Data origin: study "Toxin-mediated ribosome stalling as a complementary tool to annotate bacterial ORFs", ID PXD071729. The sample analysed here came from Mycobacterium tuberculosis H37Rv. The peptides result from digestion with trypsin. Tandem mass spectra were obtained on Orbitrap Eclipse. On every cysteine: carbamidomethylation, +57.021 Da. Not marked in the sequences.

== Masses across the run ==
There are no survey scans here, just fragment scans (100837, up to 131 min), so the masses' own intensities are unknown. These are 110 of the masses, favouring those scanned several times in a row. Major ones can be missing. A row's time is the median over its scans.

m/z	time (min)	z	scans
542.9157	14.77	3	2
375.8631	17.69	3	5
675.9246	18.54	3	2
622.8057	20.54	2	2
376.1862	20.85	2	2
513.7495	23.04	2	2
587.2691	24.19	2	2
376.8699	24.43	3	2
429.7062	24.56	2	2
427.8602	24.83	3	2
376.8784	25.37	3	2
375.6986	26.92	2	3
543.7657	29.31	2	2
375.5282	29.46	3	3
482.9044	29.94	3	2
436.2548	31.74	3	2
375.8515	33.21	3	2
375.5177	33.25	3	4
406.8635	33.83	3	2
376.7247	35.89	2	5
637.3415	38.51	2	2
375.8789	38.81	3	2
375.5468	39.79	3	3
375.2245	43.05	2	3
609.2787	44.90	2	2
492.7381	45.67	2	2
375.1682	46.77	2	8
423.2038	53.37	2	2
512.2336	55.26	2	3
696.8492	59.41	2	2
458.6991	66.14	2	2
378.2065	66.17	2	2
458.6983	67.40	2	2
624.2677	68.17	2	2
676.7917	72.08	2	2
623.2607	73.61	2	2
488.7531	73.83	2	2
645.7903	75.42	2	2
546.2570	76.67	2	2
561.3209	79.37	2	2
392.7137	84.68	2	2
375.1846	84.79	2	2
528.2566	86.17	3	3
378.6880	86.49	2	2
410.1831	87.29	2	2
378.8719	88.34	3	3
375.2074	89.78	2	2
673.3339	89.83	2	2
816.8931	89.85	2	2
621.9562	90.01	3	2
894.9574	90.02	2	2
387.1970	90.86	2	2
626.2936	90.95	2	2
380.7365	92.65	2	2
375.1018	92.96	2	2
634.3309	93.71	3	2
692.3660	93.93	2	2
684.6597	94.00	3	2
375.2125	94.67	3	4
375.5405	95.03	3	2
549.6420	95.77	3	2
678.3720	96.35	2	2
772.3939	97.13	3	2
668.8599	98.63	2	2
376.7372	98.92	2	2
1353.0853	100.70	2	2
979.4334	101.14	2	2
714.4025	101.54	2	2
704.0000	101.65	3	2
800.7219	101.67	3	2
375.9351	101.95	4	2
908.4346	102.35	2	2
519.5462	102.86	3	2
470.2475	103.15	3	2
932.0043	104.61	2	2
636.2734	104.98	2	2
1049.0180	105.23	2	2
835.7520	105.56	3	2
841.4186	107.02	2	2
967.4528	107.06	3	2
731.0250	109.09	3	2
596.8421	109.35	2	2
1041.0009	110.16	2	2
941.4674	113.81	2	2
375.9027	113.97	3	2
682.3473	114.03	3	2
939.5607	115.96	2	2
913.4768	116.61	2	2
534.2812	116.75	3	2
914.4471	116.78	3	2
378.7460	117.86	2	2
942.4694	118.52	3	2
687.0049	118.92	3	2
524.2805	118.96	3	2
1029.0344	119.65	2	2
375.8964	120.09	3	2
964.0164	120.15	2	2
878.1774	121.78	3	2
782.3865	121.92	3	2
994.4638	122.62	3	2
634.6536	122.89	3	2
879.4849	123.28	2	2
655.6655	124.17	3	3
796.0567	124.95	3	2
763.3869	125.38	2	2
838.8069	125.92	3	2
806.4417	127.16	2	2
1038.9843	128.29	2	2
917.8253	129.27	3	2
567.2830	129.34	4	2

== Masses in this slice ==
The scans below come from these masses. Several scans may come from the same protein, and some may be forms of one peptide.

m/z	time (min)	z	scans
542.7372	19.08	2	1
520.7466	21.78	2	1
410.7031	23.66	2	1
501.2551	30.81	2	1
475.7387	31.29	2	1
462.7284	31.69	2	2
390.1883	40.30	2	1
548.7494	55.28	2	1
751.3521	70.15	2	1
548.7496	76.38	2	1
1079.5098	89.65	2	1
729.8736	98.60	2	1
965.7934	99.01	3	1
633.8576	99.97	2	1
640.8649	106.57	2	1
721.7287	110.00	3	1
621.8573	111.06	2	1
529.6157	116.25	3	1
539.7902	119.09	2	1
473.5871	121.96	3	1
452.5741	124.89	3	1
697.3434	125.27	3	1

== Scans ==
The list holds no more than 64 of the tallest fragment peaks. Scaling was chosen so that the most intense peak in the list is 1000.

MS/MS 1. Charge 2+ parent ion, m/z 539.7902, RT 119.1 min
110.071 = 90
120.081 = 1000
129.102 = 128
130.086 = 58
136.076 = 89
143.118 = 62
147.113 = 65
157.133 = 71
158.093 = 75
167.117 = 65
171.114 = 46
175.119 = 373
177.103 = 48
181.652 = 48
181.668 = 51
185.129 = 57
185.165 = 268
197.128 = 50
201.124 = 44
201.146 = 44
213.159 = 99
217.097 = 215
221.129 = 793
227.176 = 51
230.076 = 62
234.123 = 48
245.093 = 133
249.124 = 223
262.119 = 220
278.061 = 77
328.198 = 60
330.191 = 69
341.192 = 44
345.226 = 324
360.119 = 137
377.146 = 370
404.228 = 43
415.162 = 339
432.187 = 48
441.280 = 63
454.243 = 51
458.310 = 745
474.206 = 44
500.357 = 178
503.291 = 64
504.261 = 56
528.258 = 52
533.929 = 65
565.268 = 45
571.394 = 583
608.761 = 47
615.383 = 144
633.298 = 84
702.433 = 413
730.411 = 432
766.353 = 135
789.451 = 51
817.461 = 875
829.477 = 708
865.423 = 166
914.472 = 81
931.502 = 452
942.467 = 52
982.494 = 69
Peak identities: F immonium at 120.08, y7 at 817.46, y4 at 458.31, y5 at 571.39, y8 at 931.50, y6 at 702.43, y1 at 175.12, b3 at 377.15, y3 at 345.23, b2 at 262.12, b3-NH3 at 360.12, b2-NH3 at 245.09, y8-NH3 at 914.47, y1-NH3 at 158.09, y4-NH3 at 441.28, int(LG-CO) at 143.12, int(ND) at 230.08, y3-NH3 at 328.20, int(IL) at 227.18, a2 at 234.12, int(LG) at 171.11, int(NDMI) at 474.21
Assignment: FNDMILGLR
Match confidence: 99%

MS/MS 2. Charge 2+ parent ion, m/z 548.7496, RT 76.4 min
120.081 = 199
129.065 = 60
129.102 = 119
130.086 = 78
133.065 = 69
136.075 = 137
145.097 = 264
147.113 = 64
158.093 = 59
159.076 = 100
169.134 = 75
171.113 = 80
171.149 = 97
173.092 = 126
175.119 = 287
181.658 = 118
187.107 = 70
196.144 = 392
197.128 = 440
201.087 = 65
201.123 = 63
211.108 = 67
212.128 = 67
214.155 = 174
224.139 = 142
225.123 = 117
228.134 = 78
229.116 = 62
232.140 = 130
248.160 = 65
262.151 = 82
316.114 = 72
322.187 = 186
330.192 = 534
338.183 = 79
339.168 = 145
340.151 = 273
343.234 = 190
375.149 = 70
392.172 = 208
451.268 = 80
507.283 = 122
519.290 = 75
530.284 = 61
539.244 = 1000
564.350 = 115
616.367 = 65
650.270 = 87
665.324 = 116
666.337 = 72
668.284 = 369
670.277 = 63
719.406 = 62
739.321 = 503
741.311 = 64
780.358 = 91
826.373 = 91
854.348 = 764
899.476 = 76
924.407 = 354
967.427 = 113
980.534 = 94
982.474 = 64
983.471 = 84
Peak identities: y4 at 539.24, y7 at 854.35, y6 at 739.32, y5 at 668.28, y1 at 175.12, b3-NH3 at 340.15, y3 at 392.17, F immonium at 120.08, a2 at 214.16, b3-H2O at 339.17, b2-H2O at 224.14, y2 at 232.14, int(AE-CO) at 173.09, b2-NH3 at 225.12, y8 at 967.43, y5-H2O at 650.27, int(DAE) at 316.11, y3-NH3 at 375.15, int(AE) at 201.09, int(LD-CO) at 201.12, int(LD) at 229.12, y1-NH3 at 158.09
Assignment: QLDAEFCGR as its M+1 isotope
Match confidence: 90%
Runners-up: TAGSDLDDFR (prob. 5%)

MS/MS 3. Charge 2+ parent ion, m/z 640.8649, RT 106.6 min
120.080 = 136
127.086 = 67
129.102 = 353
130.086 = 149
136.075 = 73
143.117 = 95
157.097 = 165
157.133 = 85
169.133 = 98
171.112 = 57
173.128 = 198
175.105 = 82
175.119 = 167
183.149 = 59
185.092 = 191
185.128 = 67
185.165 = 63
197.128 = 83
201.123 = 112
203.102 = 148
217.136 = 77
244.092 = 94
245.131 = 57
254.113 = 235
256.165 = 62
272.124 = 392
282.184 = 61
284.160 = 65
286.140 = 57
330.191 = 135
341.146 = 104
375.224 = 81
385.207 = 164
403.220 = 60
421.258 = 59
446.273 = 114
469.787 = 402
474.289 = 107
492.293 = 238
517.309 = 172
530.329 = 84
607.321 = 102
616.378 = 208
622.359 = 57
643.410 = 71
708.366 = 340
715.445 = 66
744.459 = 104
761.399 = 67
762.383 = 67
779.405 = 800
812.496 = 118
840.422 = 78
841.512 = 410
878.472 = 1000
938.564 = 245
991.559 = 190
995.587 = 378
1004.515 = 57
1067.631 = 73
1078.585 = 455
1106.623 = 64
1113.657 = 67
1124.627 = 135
Peak identities: y7 at 841.51, y8^2 at 469.79, y9 at 995.59, a2 at 129.10, y8 at 938.56, y1 at 175.12, b2 at 157.10, y10 at 1124.63, y6 at 744.46, y4 at 530.33, y5 at 643.41, y7^2 at 421.26, b3 at 286.14
Assignment: GVEGPPTIELLR
Match confidence: 99%
Likely co-fragmented peptide: TTSIVATDLFGR (2+, m/z 640.85): b2 at 203.10, b4 at 403.22, y4 at 492.29, y5 at 607.32, y6 at 708.37, y7 at 779.41, y8 at 878.47, y9 at 991.56, y10 at 1078.59

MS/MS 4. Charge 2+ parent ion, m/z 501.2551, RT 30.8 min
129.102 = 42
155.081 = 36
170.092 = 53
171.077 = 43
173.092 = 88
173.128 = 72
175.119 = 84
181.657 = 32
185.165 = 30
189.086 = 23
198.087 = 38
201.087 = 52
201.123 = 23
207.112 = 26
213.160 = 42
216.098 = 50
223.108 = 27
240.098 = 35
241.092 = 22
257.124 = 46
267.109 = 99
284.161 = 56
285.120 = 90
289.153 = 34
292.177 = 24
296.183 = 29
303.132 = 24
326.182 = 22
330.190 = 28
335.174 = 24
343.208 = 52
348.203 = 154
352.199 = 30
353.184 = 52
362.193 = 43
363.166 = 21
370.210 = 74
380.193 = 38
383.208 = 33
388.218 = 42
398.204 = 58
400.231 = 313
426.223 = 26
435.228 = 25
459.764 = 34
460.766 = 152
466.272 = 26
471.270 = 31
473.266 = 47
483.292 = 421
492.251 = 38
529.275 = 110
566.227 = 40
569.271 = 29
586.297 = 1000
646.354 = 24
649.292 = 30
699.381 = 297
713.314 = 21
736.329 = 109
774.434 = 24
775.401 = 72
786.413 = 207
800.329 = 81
Peak identities: y6 at 586.30, y4 at 400.23, y7 at 699.38, y8 at 786.41, y5 at 529.28, b4-H2O at 285.12, y1 at 175.12, int(SL-CO) at 173.13, b5-H2O at 398.20, y3 at 343.21, b3 at 216.10, int(TS-H2O) at 171.08, precursor-H2O^2 at 492.25, b3-H2O at 198.09, int(GP) at 155.08, y4-NH3 at 383.21, y6-NH3 at 569.27, y9-H2O^2 at 435.23, b4 at 303.13, int(SL) at 201.12, int(TS) at 189.09, y3-NH3 at 326.18
Assignment: GGTSLGEGPAR
Match confidence: 99%

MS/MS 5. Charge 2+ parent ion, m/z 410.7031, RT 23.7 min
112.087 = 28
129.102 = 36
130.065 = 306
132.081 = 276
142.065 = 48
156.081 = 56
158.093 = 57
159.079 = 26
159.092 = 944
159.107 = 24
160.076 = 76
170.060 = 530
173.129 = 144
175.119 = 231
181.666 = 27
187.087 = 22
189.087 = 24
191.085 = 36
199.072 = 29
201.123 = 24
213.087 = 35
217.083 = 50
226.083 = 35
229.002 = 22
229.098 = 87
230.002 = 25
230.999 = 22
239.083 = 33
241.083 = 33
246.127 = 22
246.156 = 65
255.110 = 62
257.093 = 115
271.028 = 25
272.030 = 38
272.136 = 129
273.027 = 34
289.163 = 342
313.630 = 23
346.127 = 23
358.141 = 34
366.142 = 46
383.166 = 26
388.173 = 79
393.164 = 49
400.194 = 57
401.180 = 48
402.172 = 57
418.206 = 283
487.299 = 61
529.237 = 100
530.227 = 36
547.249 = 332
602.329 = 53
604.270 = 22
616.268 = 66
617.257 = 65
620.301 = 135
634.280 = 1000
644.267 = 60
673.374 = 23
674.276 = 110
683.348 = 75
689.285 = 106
Peak identities: y1 at 175.12, y2 at 246.16, y4 at 487.30, y1-NH3 at 158.09, y5 at 602.33, a2 at 191.09, R-NH3 immonium at 112.09
Assignment: M(+15.99)ADLQAR
Match confidence: 90%

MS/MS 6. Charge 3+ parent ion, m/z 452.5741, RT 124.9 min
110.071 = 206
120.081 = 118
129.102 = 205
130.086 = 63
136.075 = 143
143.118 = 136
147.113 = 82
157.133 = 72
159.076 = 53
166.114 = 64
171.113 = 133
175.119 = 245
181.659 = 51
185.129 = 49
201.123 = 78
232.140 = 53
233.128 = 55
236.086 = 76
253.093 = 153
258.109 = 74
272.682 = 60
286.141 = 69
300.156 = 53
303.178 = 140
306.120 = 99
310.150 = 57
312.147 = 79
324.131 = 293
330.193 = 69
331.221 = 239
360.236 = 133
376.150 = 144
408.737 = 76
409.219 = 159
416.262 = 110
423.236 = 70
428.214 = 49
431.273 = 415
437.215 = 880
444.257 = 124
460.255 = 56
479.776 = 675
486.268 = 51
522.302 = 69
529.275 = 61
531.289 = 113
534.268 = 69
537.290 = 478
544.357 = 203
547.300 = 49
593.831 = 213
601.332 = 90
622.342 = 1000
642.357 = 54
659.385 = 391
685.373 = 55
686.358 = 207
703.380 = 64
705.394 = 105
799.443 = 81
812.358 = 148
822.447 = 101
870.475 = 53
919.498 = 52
Peak identities: b4 at 437.22, y4 at 431.27, y6 at 659.39, b3 at 324.13, H immonium at 110.07, y1-H2O at 129.10, y5 at 544.36, a4 at 409.22, b2 at 253.09, b7 at 812.36, int(PYD) at 376.15, Y immonium at 136.08, y3 at 360.24, y7 at 822.45, b3-H2O at 306.12, y1 at 147.11, y6^2 at 330.19, b5 at 534.27, y1-NH3 at 130.09, y5^2 at 272.68, y8^2 at 460.26, y6-NH3 at 642.36, int(DAL) at 300.16, y8 at 919.50
Assignment: HDALPYDLAGRK
Match confidence: 99%

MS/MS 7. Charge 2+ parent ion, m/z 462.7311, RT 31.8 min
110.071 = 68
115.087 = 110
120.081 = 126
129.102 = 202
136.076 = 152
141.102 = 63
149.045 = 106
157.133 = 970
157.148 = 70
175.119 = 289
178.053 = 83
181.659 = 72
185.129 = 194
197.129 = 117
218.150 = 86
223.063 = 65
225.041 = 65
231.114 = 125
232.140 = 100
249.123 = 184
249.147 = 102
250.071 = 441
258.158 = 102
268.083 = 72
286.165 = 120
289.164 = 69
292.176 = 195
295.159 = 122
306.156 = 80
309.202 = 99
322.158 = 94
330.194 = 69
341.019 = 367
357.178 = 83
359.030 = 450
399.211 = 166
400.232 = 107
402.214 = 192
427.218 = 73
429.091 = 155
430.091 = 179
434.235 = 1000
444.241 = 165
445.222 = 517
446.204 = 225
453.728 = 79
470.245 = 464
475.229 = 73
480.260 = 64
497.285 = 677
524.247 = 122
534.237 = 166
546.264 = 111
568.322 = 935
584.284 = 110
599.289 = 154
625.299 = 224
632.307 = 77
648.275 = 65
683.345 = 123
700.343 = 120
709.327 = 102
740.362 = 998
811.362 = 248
Peak identities: y4 at 470.25, y1 at 175.12, y3 at 399.21, y5 at 599.29, y6 at 700.34, a2 at 197.13, precursor-H2O^2 at 453.73, H immonium at 110.07
Assignment: (-17.03)-QLTEASHR
Match confidence: 90%

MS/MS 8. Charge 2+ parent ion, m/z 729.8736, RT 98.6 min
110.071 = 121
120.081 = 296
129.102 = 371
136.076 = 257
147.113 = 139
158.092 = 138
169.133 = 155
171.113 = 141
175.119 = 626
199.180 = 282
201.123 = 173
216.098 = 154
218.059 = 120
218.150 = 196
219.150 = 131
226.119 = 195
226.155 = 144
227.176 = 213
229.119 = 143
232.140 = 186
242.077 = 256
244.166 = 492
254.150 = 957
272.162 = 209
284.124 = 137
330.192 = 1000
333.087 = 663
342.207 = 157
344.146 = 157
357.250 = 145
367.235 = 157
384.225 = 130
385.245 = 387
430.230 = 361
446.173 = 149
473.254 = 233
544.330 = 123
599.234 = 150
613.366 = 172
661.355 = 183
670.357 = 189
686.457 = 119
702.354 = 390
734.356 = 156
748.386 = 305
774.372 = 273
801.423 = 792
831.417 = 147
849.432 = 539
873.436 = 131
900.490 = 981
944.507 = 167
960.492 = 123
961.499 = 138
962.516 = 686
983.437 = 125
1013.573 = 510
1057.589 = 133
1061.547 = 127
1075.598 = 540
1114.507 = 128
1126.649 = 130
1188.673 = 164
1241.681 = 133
Peak identities: y9 at 900.49, y8 at 801.42, b3 at 333.09, y1 at 175.12, y10 at 1013.57, y7 at 702.35, y2 at 232.14, b4 at 446.17, y1-NH3 at 158.09, y12 at 1241.68, y11 at 1126.65, int(VVNA) at 384.23, b2 at 218.06
Assignment: GCDLLVVNAVGEGR
Match confidence: 99%
Likely co-fragmented peptide: ASIIILTSGTTGTPK (2+, m/z 730.42): y1 at 147.11, y2 at 244.17, b3 at 272.16, b4 at 385.25, y7 at 661.36, y8 at 748.39, y9 at 849.43, y10 at 962.52, y11 at 1075.60

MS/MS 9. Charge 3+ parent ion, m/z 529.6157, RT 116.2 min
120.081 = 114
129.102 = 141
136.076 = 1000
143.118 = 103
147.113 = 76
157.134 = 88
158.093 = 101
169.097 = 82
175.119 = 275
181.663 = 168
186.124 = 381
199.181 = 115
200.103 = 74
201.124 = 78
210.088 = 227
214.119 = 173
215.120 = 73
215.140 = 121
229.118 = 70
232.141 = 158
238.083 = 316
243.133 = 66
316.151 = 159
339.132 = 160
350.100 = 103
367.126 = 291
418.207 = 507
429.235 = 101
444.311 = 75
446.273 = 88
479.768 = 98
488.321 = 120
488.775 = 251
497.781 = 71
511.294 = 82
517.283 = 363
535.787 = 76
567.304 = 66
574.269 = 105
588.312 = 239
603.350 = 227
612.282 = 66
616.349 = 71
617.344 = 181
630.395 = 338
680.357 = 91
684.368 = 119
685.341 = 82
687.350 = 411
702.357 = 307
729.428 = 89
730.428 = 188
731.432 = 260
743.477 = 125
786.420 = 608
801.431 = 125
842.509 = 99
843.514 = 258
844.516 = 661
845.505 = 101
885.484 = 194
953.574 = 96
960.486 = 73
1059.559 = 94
Against scan 8, the neutral mass is about 128.09 Da heavier. The peaks in common include scan 8's y1, y2, y7 and y8. Moved by the same mass: scan 8's b4 to 574.27 (b5 here).
Peak identities: b7 at 786.42, y4 at 418.21, b6 at 687.35, b2 at 186.12, y7 at 702.36, y1 at 175.12, y6 at 588.31, b8 at 885.48, y2 at 232.14, y8 at 801.43, b5 at 574.27, y1-NH3 at 158.09, b2-NH3 at 169.10, b10^2 at 535.79
Assignment: KGCDLLVVNAVGEGR
Match confidence: 99%

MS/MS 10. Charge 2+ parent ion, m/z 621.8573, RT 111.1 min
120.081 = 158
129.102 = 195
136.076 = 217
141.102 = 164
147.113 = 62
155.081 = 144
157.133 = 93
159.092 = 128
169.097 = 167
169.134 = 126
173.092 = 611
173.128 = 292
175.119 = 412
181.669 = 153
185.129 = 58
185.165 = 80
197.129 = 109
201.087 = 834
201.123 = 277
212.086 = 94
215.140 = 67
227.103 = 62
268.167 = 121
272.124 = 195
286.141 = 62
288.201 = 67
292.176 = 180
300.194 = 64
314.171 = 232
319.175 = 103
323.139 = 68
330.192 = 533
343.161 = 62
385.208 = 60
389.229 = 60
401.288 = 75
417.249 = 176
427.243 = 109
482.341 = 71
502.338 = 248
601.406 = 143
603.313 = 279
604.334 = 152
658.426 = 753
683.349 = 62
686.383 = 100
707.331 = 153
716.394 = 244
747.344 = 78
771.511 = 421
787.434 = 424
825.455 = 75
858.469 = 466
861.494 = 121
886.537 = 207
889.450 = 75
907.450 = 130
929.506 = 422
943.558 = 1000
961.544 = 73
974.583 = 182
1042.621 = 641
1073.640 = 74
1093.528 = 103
Peak identities: y9 at 943.56, b2 at 201.09, y6 at 658.43, y10 at 1042.62, a2 at 173.09, y7 at 771.51, y1 at 175.12, int(VT-CO) at 173.13, int(VT) at 201.12, y4 at 502.34, y8 at 886.54, int(VGD) at 272.12, y5 at 601.41, int(TL-H2O) at 197.13, y3 at 401.29, y2 at 288.20, int(TL) at 215.14, int(EVG) at 286.14, int(GDLG) at 343.16, int(VGDL) at 385.21
Assignment: AEVGDLGVTLLR
Match confidence: 99%

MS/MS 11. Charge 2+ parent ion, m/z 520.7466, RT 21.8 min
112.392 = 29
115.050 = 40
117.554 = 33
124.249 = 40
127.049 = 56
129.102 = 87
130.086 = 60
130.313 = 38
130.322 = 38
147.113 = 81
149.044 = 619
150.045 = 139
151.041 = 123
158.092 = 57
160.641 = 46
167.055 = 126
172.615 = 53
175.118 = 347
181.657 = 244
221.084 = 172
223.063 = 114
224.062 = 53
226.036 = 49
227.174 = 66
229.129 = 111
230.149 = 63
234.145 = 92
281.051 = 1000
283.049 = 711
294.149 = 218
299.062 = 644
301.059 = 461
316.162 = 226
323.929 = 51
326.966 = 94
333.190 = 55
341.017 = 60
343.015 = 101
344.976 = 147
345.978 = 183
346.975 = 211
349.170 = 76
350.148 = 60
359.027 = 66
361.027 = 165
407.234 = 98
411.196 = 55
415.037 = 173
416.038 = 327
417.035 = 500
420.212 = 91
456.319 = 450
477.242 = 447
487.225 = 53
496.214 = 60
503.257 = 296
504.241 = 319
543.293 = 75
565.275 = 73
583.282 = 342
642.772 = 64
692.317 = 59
Peak identities: nothing assigned
Assignment: unassigned

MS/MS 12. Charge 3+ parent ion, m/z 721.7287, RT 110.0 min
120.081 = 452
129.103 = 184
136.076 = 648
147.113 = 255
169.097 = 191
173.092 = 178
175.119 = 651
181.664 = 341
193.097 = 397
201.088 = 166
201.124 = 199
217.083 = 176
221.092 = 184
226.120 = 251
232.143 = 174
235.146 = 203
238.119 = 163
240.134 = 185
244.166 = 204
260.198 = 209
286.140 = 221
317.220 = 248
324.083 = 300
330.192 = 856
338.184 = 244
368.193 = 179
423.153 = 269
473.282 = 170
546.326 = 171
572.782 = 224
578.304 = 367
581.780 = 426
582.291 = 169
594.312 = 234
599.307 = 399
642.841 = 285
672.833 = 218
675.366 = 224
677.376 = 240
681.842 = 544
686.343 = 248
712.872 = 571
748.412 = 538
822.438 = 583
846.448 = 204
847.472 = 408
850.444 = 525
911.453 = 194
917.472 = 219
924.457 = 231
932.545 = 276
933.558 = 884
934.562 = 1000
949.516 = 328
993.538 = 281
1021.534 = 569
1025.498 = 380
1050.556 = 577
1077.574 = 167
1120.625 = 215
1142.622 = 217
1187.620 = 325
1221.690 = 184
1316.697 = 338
Peak identities: y1 at 175.12, Y immonium at 136.08, b8 at 748.41, y7 at 850.44, b9 at 847.47, b6 at 578.30, y12 at 1316.70, y8 at 949.52, y2 at 338.18, b7 at 677.38, int(PAA) at 240.13, int(PAAQ) at 368.19, y9 at 1077.57
Assignment: HGNVAVVAVPAAQVSVQTPYR
Match confidence: 90%

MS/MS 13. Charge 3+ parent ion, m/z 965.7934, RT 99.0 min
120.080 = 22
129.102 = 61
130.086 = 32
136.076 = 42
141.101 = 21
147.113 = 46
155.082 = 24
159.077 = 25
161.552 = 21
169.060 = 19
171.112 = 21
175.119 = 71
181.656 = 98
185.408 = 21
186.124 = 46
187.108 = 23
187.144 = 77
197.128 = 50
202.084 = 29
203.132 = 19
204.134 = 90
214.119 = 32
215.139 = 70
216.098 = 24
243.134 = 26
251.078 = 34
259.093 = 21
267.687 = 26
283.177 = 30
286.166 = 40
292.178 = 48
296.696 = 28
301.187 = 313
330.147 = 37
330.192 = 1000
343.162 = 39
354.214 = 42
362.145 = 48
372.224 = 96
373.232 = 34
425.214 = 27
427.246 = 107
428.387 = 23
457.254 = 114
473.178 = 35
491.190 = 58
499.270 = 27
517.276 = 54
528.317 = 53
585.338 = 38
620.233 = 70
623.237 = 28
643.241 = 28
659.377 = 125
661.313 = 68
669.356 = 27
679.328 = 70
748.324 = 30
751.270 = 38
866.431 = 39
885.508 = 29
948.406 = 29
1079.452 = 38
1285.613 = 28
Peak identities: nothing assigned
Assignment: no peptide assigned

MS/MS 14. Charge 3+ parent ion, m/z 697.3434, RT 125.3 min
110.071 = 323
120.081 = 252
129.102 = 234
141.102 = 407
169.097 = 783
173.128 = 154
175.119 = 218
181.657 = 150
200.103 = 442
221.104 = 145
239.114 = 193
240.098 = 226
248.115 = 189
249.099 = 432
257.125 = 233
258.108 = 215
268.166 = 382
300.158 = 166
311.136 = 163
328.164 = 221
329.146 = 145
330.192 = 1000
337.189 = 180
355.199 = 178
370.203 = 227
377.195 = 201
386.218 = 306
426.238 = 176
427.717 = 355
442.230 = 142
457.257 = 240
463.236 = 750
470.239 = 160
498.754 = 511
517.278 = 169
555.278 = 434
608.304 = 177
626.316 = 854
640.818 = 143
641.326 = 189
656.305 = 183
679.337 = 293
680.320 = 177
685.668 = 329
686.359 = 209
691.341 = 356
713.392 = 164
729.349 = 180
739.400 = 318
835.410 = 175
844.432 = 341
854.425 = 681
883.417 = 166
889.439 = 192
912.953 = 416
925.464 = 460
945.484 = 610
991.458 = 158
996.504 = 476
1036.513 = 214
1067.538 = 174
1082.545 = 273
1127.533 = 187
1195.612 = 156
Peak identities: y8 at 945.48, b2-NH3 at 249.10, y16^2 at 912.95, precursor-H2O^3 at 691.34, y7 at 844.43, H immonium at 110.07, y3 at 386.22, y9 at 1082.55, y1 at 175.12, b2-H2O at 248.12, b10-H2O at 1127.53, b12-H2O^2 at 680.32, y6 at 713.39, b6-NH3^2 at 311.14, b9-NH3 at 991.46, y10 at 1195.61, int(VDN) at 329.15, int(LVDN) at 442.23
Assignment: QHGVTDEQLHTMLVDNPR
Match confidence: 90%

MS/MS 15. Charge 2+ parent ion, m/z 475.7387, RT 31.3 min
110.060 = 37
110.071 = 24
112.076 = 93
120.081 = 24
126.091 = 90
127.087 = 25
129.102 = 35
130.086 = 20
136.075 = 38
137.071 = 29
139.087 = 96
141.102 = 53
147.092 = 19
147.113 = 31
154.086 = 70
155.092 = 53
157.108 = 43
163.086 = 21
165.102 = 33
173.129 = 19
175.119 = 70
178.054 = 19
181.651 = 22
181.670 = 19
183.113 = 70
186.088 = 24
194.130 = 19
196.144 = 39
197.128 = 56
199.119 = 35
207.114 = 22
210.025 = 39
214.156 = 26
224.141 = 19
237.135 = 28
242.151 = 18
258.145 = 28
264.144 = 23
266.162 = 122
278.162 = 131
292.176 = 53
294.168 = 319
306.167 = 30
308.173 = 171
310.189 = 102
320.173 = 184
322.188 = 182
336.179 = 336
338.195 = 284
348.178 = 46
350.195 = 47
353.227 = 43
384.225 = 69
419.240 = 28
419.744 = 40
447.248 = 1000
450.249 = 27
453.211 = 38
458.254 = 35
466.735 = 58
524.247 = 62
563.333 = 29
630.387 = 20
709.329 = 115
Peak identities: y6 at 709.33, y1 at 175.12, y4 at 524.25, precursor-H2O^2 at 466.74, y1-H2O at 157.11, y3 at 453.21, Y immonium at 136.08, a2 at 214.16, b2-H2O at 224.14, b2 at 242.15
Assignment: QLGQAYDR
Match confidence: 90%
Likely co-fragmented peptide: IAHQIIEK (2+, m/z 476.29): y1 at 147.11, b3 at 322.19, b4 at 450.25, b5 at 563.33, y5 at 630.39

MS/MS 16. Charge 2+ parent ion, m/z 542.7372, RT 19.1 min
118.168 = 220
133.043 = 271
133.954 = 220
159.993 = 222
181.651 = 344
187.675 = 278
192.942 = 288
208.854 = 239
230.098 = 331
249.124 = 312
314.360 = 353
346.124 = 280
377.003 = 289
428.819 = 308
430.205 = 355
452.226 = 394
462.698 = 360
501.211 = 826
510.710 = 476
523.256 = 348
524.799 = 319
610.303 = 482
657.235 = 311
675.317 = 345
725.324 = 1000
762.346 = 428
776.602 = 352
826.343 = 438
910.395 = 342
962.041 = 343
Peak identities: y7 at 725.32, y6 at 610.30, y4 at 452.23, y5 at 523.26, y9 at 910.40
Assignment: SSGQDSAGYGR
Match confidence: 99%

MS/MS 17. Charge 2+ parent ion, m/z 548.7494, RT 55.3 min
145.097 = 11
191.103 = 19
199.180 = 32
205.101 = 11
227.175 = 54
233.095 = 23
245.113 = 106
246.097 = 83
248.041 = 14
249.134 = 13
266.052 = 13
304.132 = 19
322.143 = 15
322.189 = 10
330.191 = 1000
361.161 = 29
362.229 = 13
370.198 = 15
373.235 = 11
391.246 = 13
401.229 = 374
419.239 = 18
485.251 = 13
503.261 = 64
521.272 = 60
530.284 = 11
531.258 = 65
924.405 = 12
Peak identities: y8 at 924.41, a2 at 145.10, y2 at 322.19
Assignment: TAGSDLDDFR
Match confidence: 60%

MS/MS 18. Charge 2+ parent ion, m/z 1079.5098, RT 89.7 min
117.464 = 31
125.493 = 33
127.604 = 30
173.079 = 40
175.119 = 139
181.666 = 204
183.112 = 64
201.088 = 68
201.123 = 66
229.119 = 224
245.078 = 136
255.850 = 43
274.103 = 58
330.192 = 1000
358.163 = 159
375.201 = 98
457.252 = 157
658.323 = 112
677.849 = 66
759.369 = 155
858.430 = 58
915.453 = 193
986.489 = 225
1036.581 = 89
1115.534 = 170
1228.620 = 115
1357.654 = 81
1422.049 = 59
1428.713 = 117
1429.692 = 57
Peak identities: y10 at 986.49, b2 at 229.12, y9 at 915.45, y11 at 1115.53, b3 at 358.16, y7 at 759.37, y1 at 175.12, int(DE) at 245.08, y14 at 1428.71, y12 at 1228.62, y6 at 658.32, y3 at 375.20, y13 at 1357.65, int(EA) at 201.09, a2 at 201.12, y8 at 858.43, int(SGE) at 274.10
Assignment: IDEVSGEAELEAGVTGPEAER
Match confidence: 99%

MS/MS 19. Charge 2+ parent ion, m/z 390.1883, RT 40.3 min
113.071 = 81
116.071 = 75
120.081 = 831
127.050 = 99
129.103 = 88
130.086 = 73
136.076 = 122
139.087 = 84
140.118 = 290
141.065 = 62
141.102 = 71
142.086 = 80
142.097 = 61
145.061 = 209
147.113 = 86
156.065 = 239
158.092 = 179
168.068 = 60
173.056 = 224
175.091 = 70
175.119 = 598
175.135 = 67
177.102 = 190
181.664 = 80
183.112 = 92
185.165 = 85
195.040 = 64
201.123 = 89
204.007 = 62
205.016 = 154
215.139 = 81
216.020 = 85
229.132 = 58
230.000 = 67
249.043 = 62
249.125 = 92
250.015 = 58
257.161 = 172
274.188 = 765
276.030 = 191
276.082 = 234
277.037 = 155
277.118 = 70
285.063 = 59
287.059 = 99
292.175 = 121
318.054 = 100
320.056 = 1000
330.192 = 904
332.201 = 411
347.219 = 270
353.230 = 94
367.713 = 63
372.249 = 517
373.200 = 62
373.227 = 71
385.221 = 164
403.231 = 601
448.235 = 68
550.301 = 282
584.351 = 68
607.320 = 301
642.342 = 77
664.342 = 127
Peak identities: F immonium at 120.08, y2 at 274.19, y3 at 403.23, y1 at 175.12, y5 at 607.32, y4 at 550.30, b2 at 173.06, a2 at 145.06, y1-NH3 at 158.09, y2-NH3 at 257.16, y3-H2O at 385.22, y6 at 664.34
Assignment: DGGFEVR
Match confidence: 99%

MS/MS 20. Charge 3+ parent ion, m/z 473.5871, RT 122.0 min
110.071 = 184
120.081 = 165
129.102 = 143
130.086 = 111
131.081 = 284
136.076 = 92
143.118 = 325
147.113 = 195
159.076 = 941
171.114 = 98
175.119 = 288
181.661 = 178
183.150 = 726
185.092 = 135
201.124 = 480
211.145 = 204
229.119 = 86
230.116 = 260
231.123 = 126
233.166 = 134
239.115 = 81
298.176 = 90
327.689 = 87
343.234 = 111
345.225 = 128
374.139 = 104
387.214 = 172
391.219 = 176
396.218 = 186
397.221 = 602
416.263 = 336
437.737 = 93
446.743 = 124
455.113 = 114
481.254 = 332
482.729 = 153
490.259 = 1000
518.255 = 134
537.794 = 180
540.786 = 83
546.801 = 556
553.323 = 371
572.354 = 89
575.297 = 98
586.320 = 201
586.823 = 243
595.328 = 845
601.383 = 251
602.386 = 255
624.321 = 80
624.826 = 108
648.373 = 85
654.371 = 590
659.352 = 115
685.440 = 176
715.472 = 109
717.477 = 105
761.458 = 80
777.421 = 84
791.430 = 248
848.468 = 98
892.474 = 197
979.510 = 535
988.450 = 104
Peak identities: y9^2 at 490.26, b2 at 159.08, y11^2 at 595.33, int(PI-CO) at 183.15, y11^3 at 397.22, y6 at 654.37, y10^2 at 546.80, y9 at 979.51, int(IS) at 201.12, y5 at 553.32, y4 at 416.26, y9-H2O^2 at 481.25, int(GL-CO) at 143.12, y1 at 175.12, a2 at 131.08, b3 at 230.12, y7 at 791.43, y11-H2O^2 iso1 at 586.82, int(PI) at 211.15, y11-H2O^2 at 586.32, y8 at 892.47, y7^2 at 396.22, H immonium at 110.07, y10-H2O^2 at 537.79, y7-H2O^2 at 387.21, y3 at 345.23, y8^2 at 446.74, y13^2 at 659.35, int(GL) at 171.11, y8-H2O^2 at 437.74, int(PIS) at 298.18, y6^2 at 327.69, int(TH) at 239.12
Assignment: TGAPISTHTHAGLR
Match confidence: 99%

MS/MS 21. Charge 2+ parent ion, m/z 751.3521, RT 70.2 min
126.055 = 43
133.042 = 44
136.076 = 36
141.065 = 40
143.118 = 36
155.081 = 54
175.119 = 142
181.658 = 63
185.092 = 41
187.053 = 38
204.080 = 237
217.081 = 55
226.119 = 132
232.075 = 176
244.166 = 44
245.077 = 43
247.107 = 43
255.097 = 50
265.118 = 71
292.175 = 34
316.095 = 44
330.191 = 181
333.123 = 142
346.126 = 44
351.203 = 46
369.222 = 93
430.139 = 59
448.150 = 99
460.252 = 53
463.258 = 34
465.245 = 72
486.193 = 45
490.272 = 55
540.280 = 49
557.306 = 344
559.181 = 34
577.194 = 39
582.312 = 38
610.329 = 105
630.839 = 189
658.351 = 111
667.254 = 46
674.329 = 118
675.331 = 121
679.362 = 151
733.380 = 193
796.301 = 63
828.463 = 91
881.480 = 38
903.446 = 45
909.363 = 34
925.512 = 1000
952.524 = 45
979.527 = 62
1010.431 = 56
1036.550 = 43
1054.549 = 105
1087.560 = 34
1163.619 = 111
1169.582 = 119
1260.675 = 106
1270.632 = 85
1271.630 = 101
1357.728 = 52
Peak identities: y9 at 925.51, y5 at 557.31, a2 at 204.08, b2 at 232.08, y1 at 175.12, b3 at 333.12, y11 at 1169.58, y6 at 658.35, y10 at 1054.55, y12 iso1 at 1271.63, b4 at 448.15, y8 at 828.46, y12 at 1270.63, b4-H2O at 430.14, int(TD) at 217.08, int(PG) at 155.08, y4 at 460.25, y5-NH3 at 540.28, int(TDE) at 346.13, a1 at 133.04, y10-H2O at 1036.55, int(DE) at 245.08, b5 at 577.19, b5-H2O at 559.18, y9^2 at 463.26
Assignment: CATDEPGLTPGVER
Match confidence: 99%

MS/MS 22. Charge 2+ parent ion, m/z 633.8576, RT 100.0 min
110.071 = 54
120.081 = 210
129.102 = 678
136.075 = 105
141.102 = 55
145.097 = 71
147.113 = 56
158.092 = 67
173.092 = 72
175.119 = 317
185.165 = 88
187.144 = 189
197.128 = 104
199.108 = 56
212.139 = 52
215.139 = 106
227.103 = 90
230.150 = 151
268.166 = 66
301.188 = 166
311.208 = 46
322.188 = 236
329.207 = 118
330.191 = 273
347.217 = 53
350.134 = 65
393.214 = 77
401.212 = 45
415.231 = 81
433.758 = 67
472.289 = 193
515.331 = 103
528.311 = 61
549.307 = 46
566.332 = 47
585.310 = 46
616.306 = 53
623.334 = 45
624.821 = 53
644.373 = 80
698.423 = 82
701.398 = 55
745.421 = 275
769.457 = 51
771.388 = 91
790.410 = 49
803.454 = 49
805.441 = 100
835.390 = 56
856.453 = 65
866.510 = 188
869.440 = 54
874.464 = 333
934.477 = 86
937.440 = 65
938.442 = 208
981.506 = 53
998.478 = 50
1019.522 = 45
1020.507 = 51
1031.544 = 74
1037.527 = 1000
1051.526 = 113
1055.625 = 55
Peak identities: y1-H2O at 129.10, y9 at 866.51, y3 at 301.19, y7 at 698.42, y4 at 415.23, b2 at 173.09, a2 at 145.10, y9^2 at 433.76, b3-H2O at 268.17, y5 at 528.31, y1 at 147.11, y8 at 769.46
Assignment: ATLDPAGILNPGK
Match confidence: 90%
Likely co-fragmented peptide: TKYETELNLR (2+, m/z 633.84): y1 at 175.12, b2 at 230.15, b3 at 393.21, y4 at 515.33, y5 at 644.37, y6 at 745.42, y7 at 874.46, y8 at 1037.53

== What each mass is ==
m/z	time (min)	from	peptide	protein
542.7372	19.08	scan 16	SSGQDSAGYGR	PUTATIVE FLAVOPROTEIN (A0A655HV25)
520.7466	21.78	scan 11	not assigned	-
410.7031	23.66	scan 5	M(+15.99)ADLQAR	mbtN
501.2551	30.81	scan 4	GGTSLGEGPAR	PUTATIVE FLAVOPROTEIN (A0A655HV25)
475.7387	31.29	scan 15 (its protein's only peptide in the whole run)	QLGQAYDR	Probable transcriptional repressor protein (I6Y5H3) (rests on one peptide)
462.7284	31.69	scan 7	(-17.03)-QLTEASHR	coaBC
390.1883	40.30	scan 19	DGGFEVR	mbtN
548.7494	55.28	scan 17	TAGSDLDDFR (uncertain)	mbtN, if the peptide is right
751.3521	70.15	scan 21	CATDEPGLTPGVER	php
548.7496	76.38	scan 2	QLDAEFCGR as its M+1 isotope	ald
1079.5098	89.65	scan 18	IDEVSGEAELEAGVTGPEAER	PUTATIVE FLAVOPROTEIN (A0A655HV25)
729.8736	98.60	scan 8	GCDLLVVNAVGEGR	coaBC
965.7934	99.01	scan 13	not assigned	-
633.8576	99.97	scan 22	ATLDPAGILNPGK	PUTATIVE FLAVOPROTEIN (A0A655HV25)
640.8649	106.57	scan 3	GVEGPPTIELLR	coaBC
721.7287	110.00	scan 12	HGNVAVVAVPAAQVSVQTPYR	mbtN
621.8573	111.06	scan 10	AEVGDLGVTLLR	PUTATIVE FLAVOPROTEIN (A0A655HV25)
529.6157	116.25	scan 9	KGCDLLVVNAVGEGR	coaBC
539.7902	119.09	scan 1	FNDMILGLR	PUTATIVE FLAVOPROTEIN (A0A655HV25)
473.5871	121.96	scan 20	TGAPISTHTHAGLR	php
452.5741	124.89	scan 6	HDALPYDLAGRK	coaBC
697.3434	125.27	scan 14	QHGVTDEQLHTMLVDNPR	php

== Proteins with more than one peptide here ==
- Scans 1, 4, 10, 16, 18 and 22: 6 peptides of PUTATIVE FLAVOPROTEIN (ERS007679_00937, A0A655HV25). These scans cover residues 163-183, 212-231, 366-376, 499-510 and 514-526 of its 529 residues.
- Scans 3, 6, 7, 8 and 9: 5 peptides of Coenzyme A biosynthesis bifunctional protein CoaBC (coaBC, P9WNZ1). These scans cover residues 30-37, 184-195, 299-310 and 358-372 of its 418 residues.
- Scans 5, 12 and 19: 3 peptides of Acyl-[acyl-carrier-protein] dehydrogenase MbtN (mbtN, P9WQF9). These scans cover residues 140-146, 176-196 and 280-286 of its 386 residues. Scan 17 may belong here too.
- Scans 14, 20 and 21: 3 peptides of Phosphotriesterase homology protein (php, P9WHN9). These scans cover residues 146-159, 171-184 and 299-316 of its 326 residues.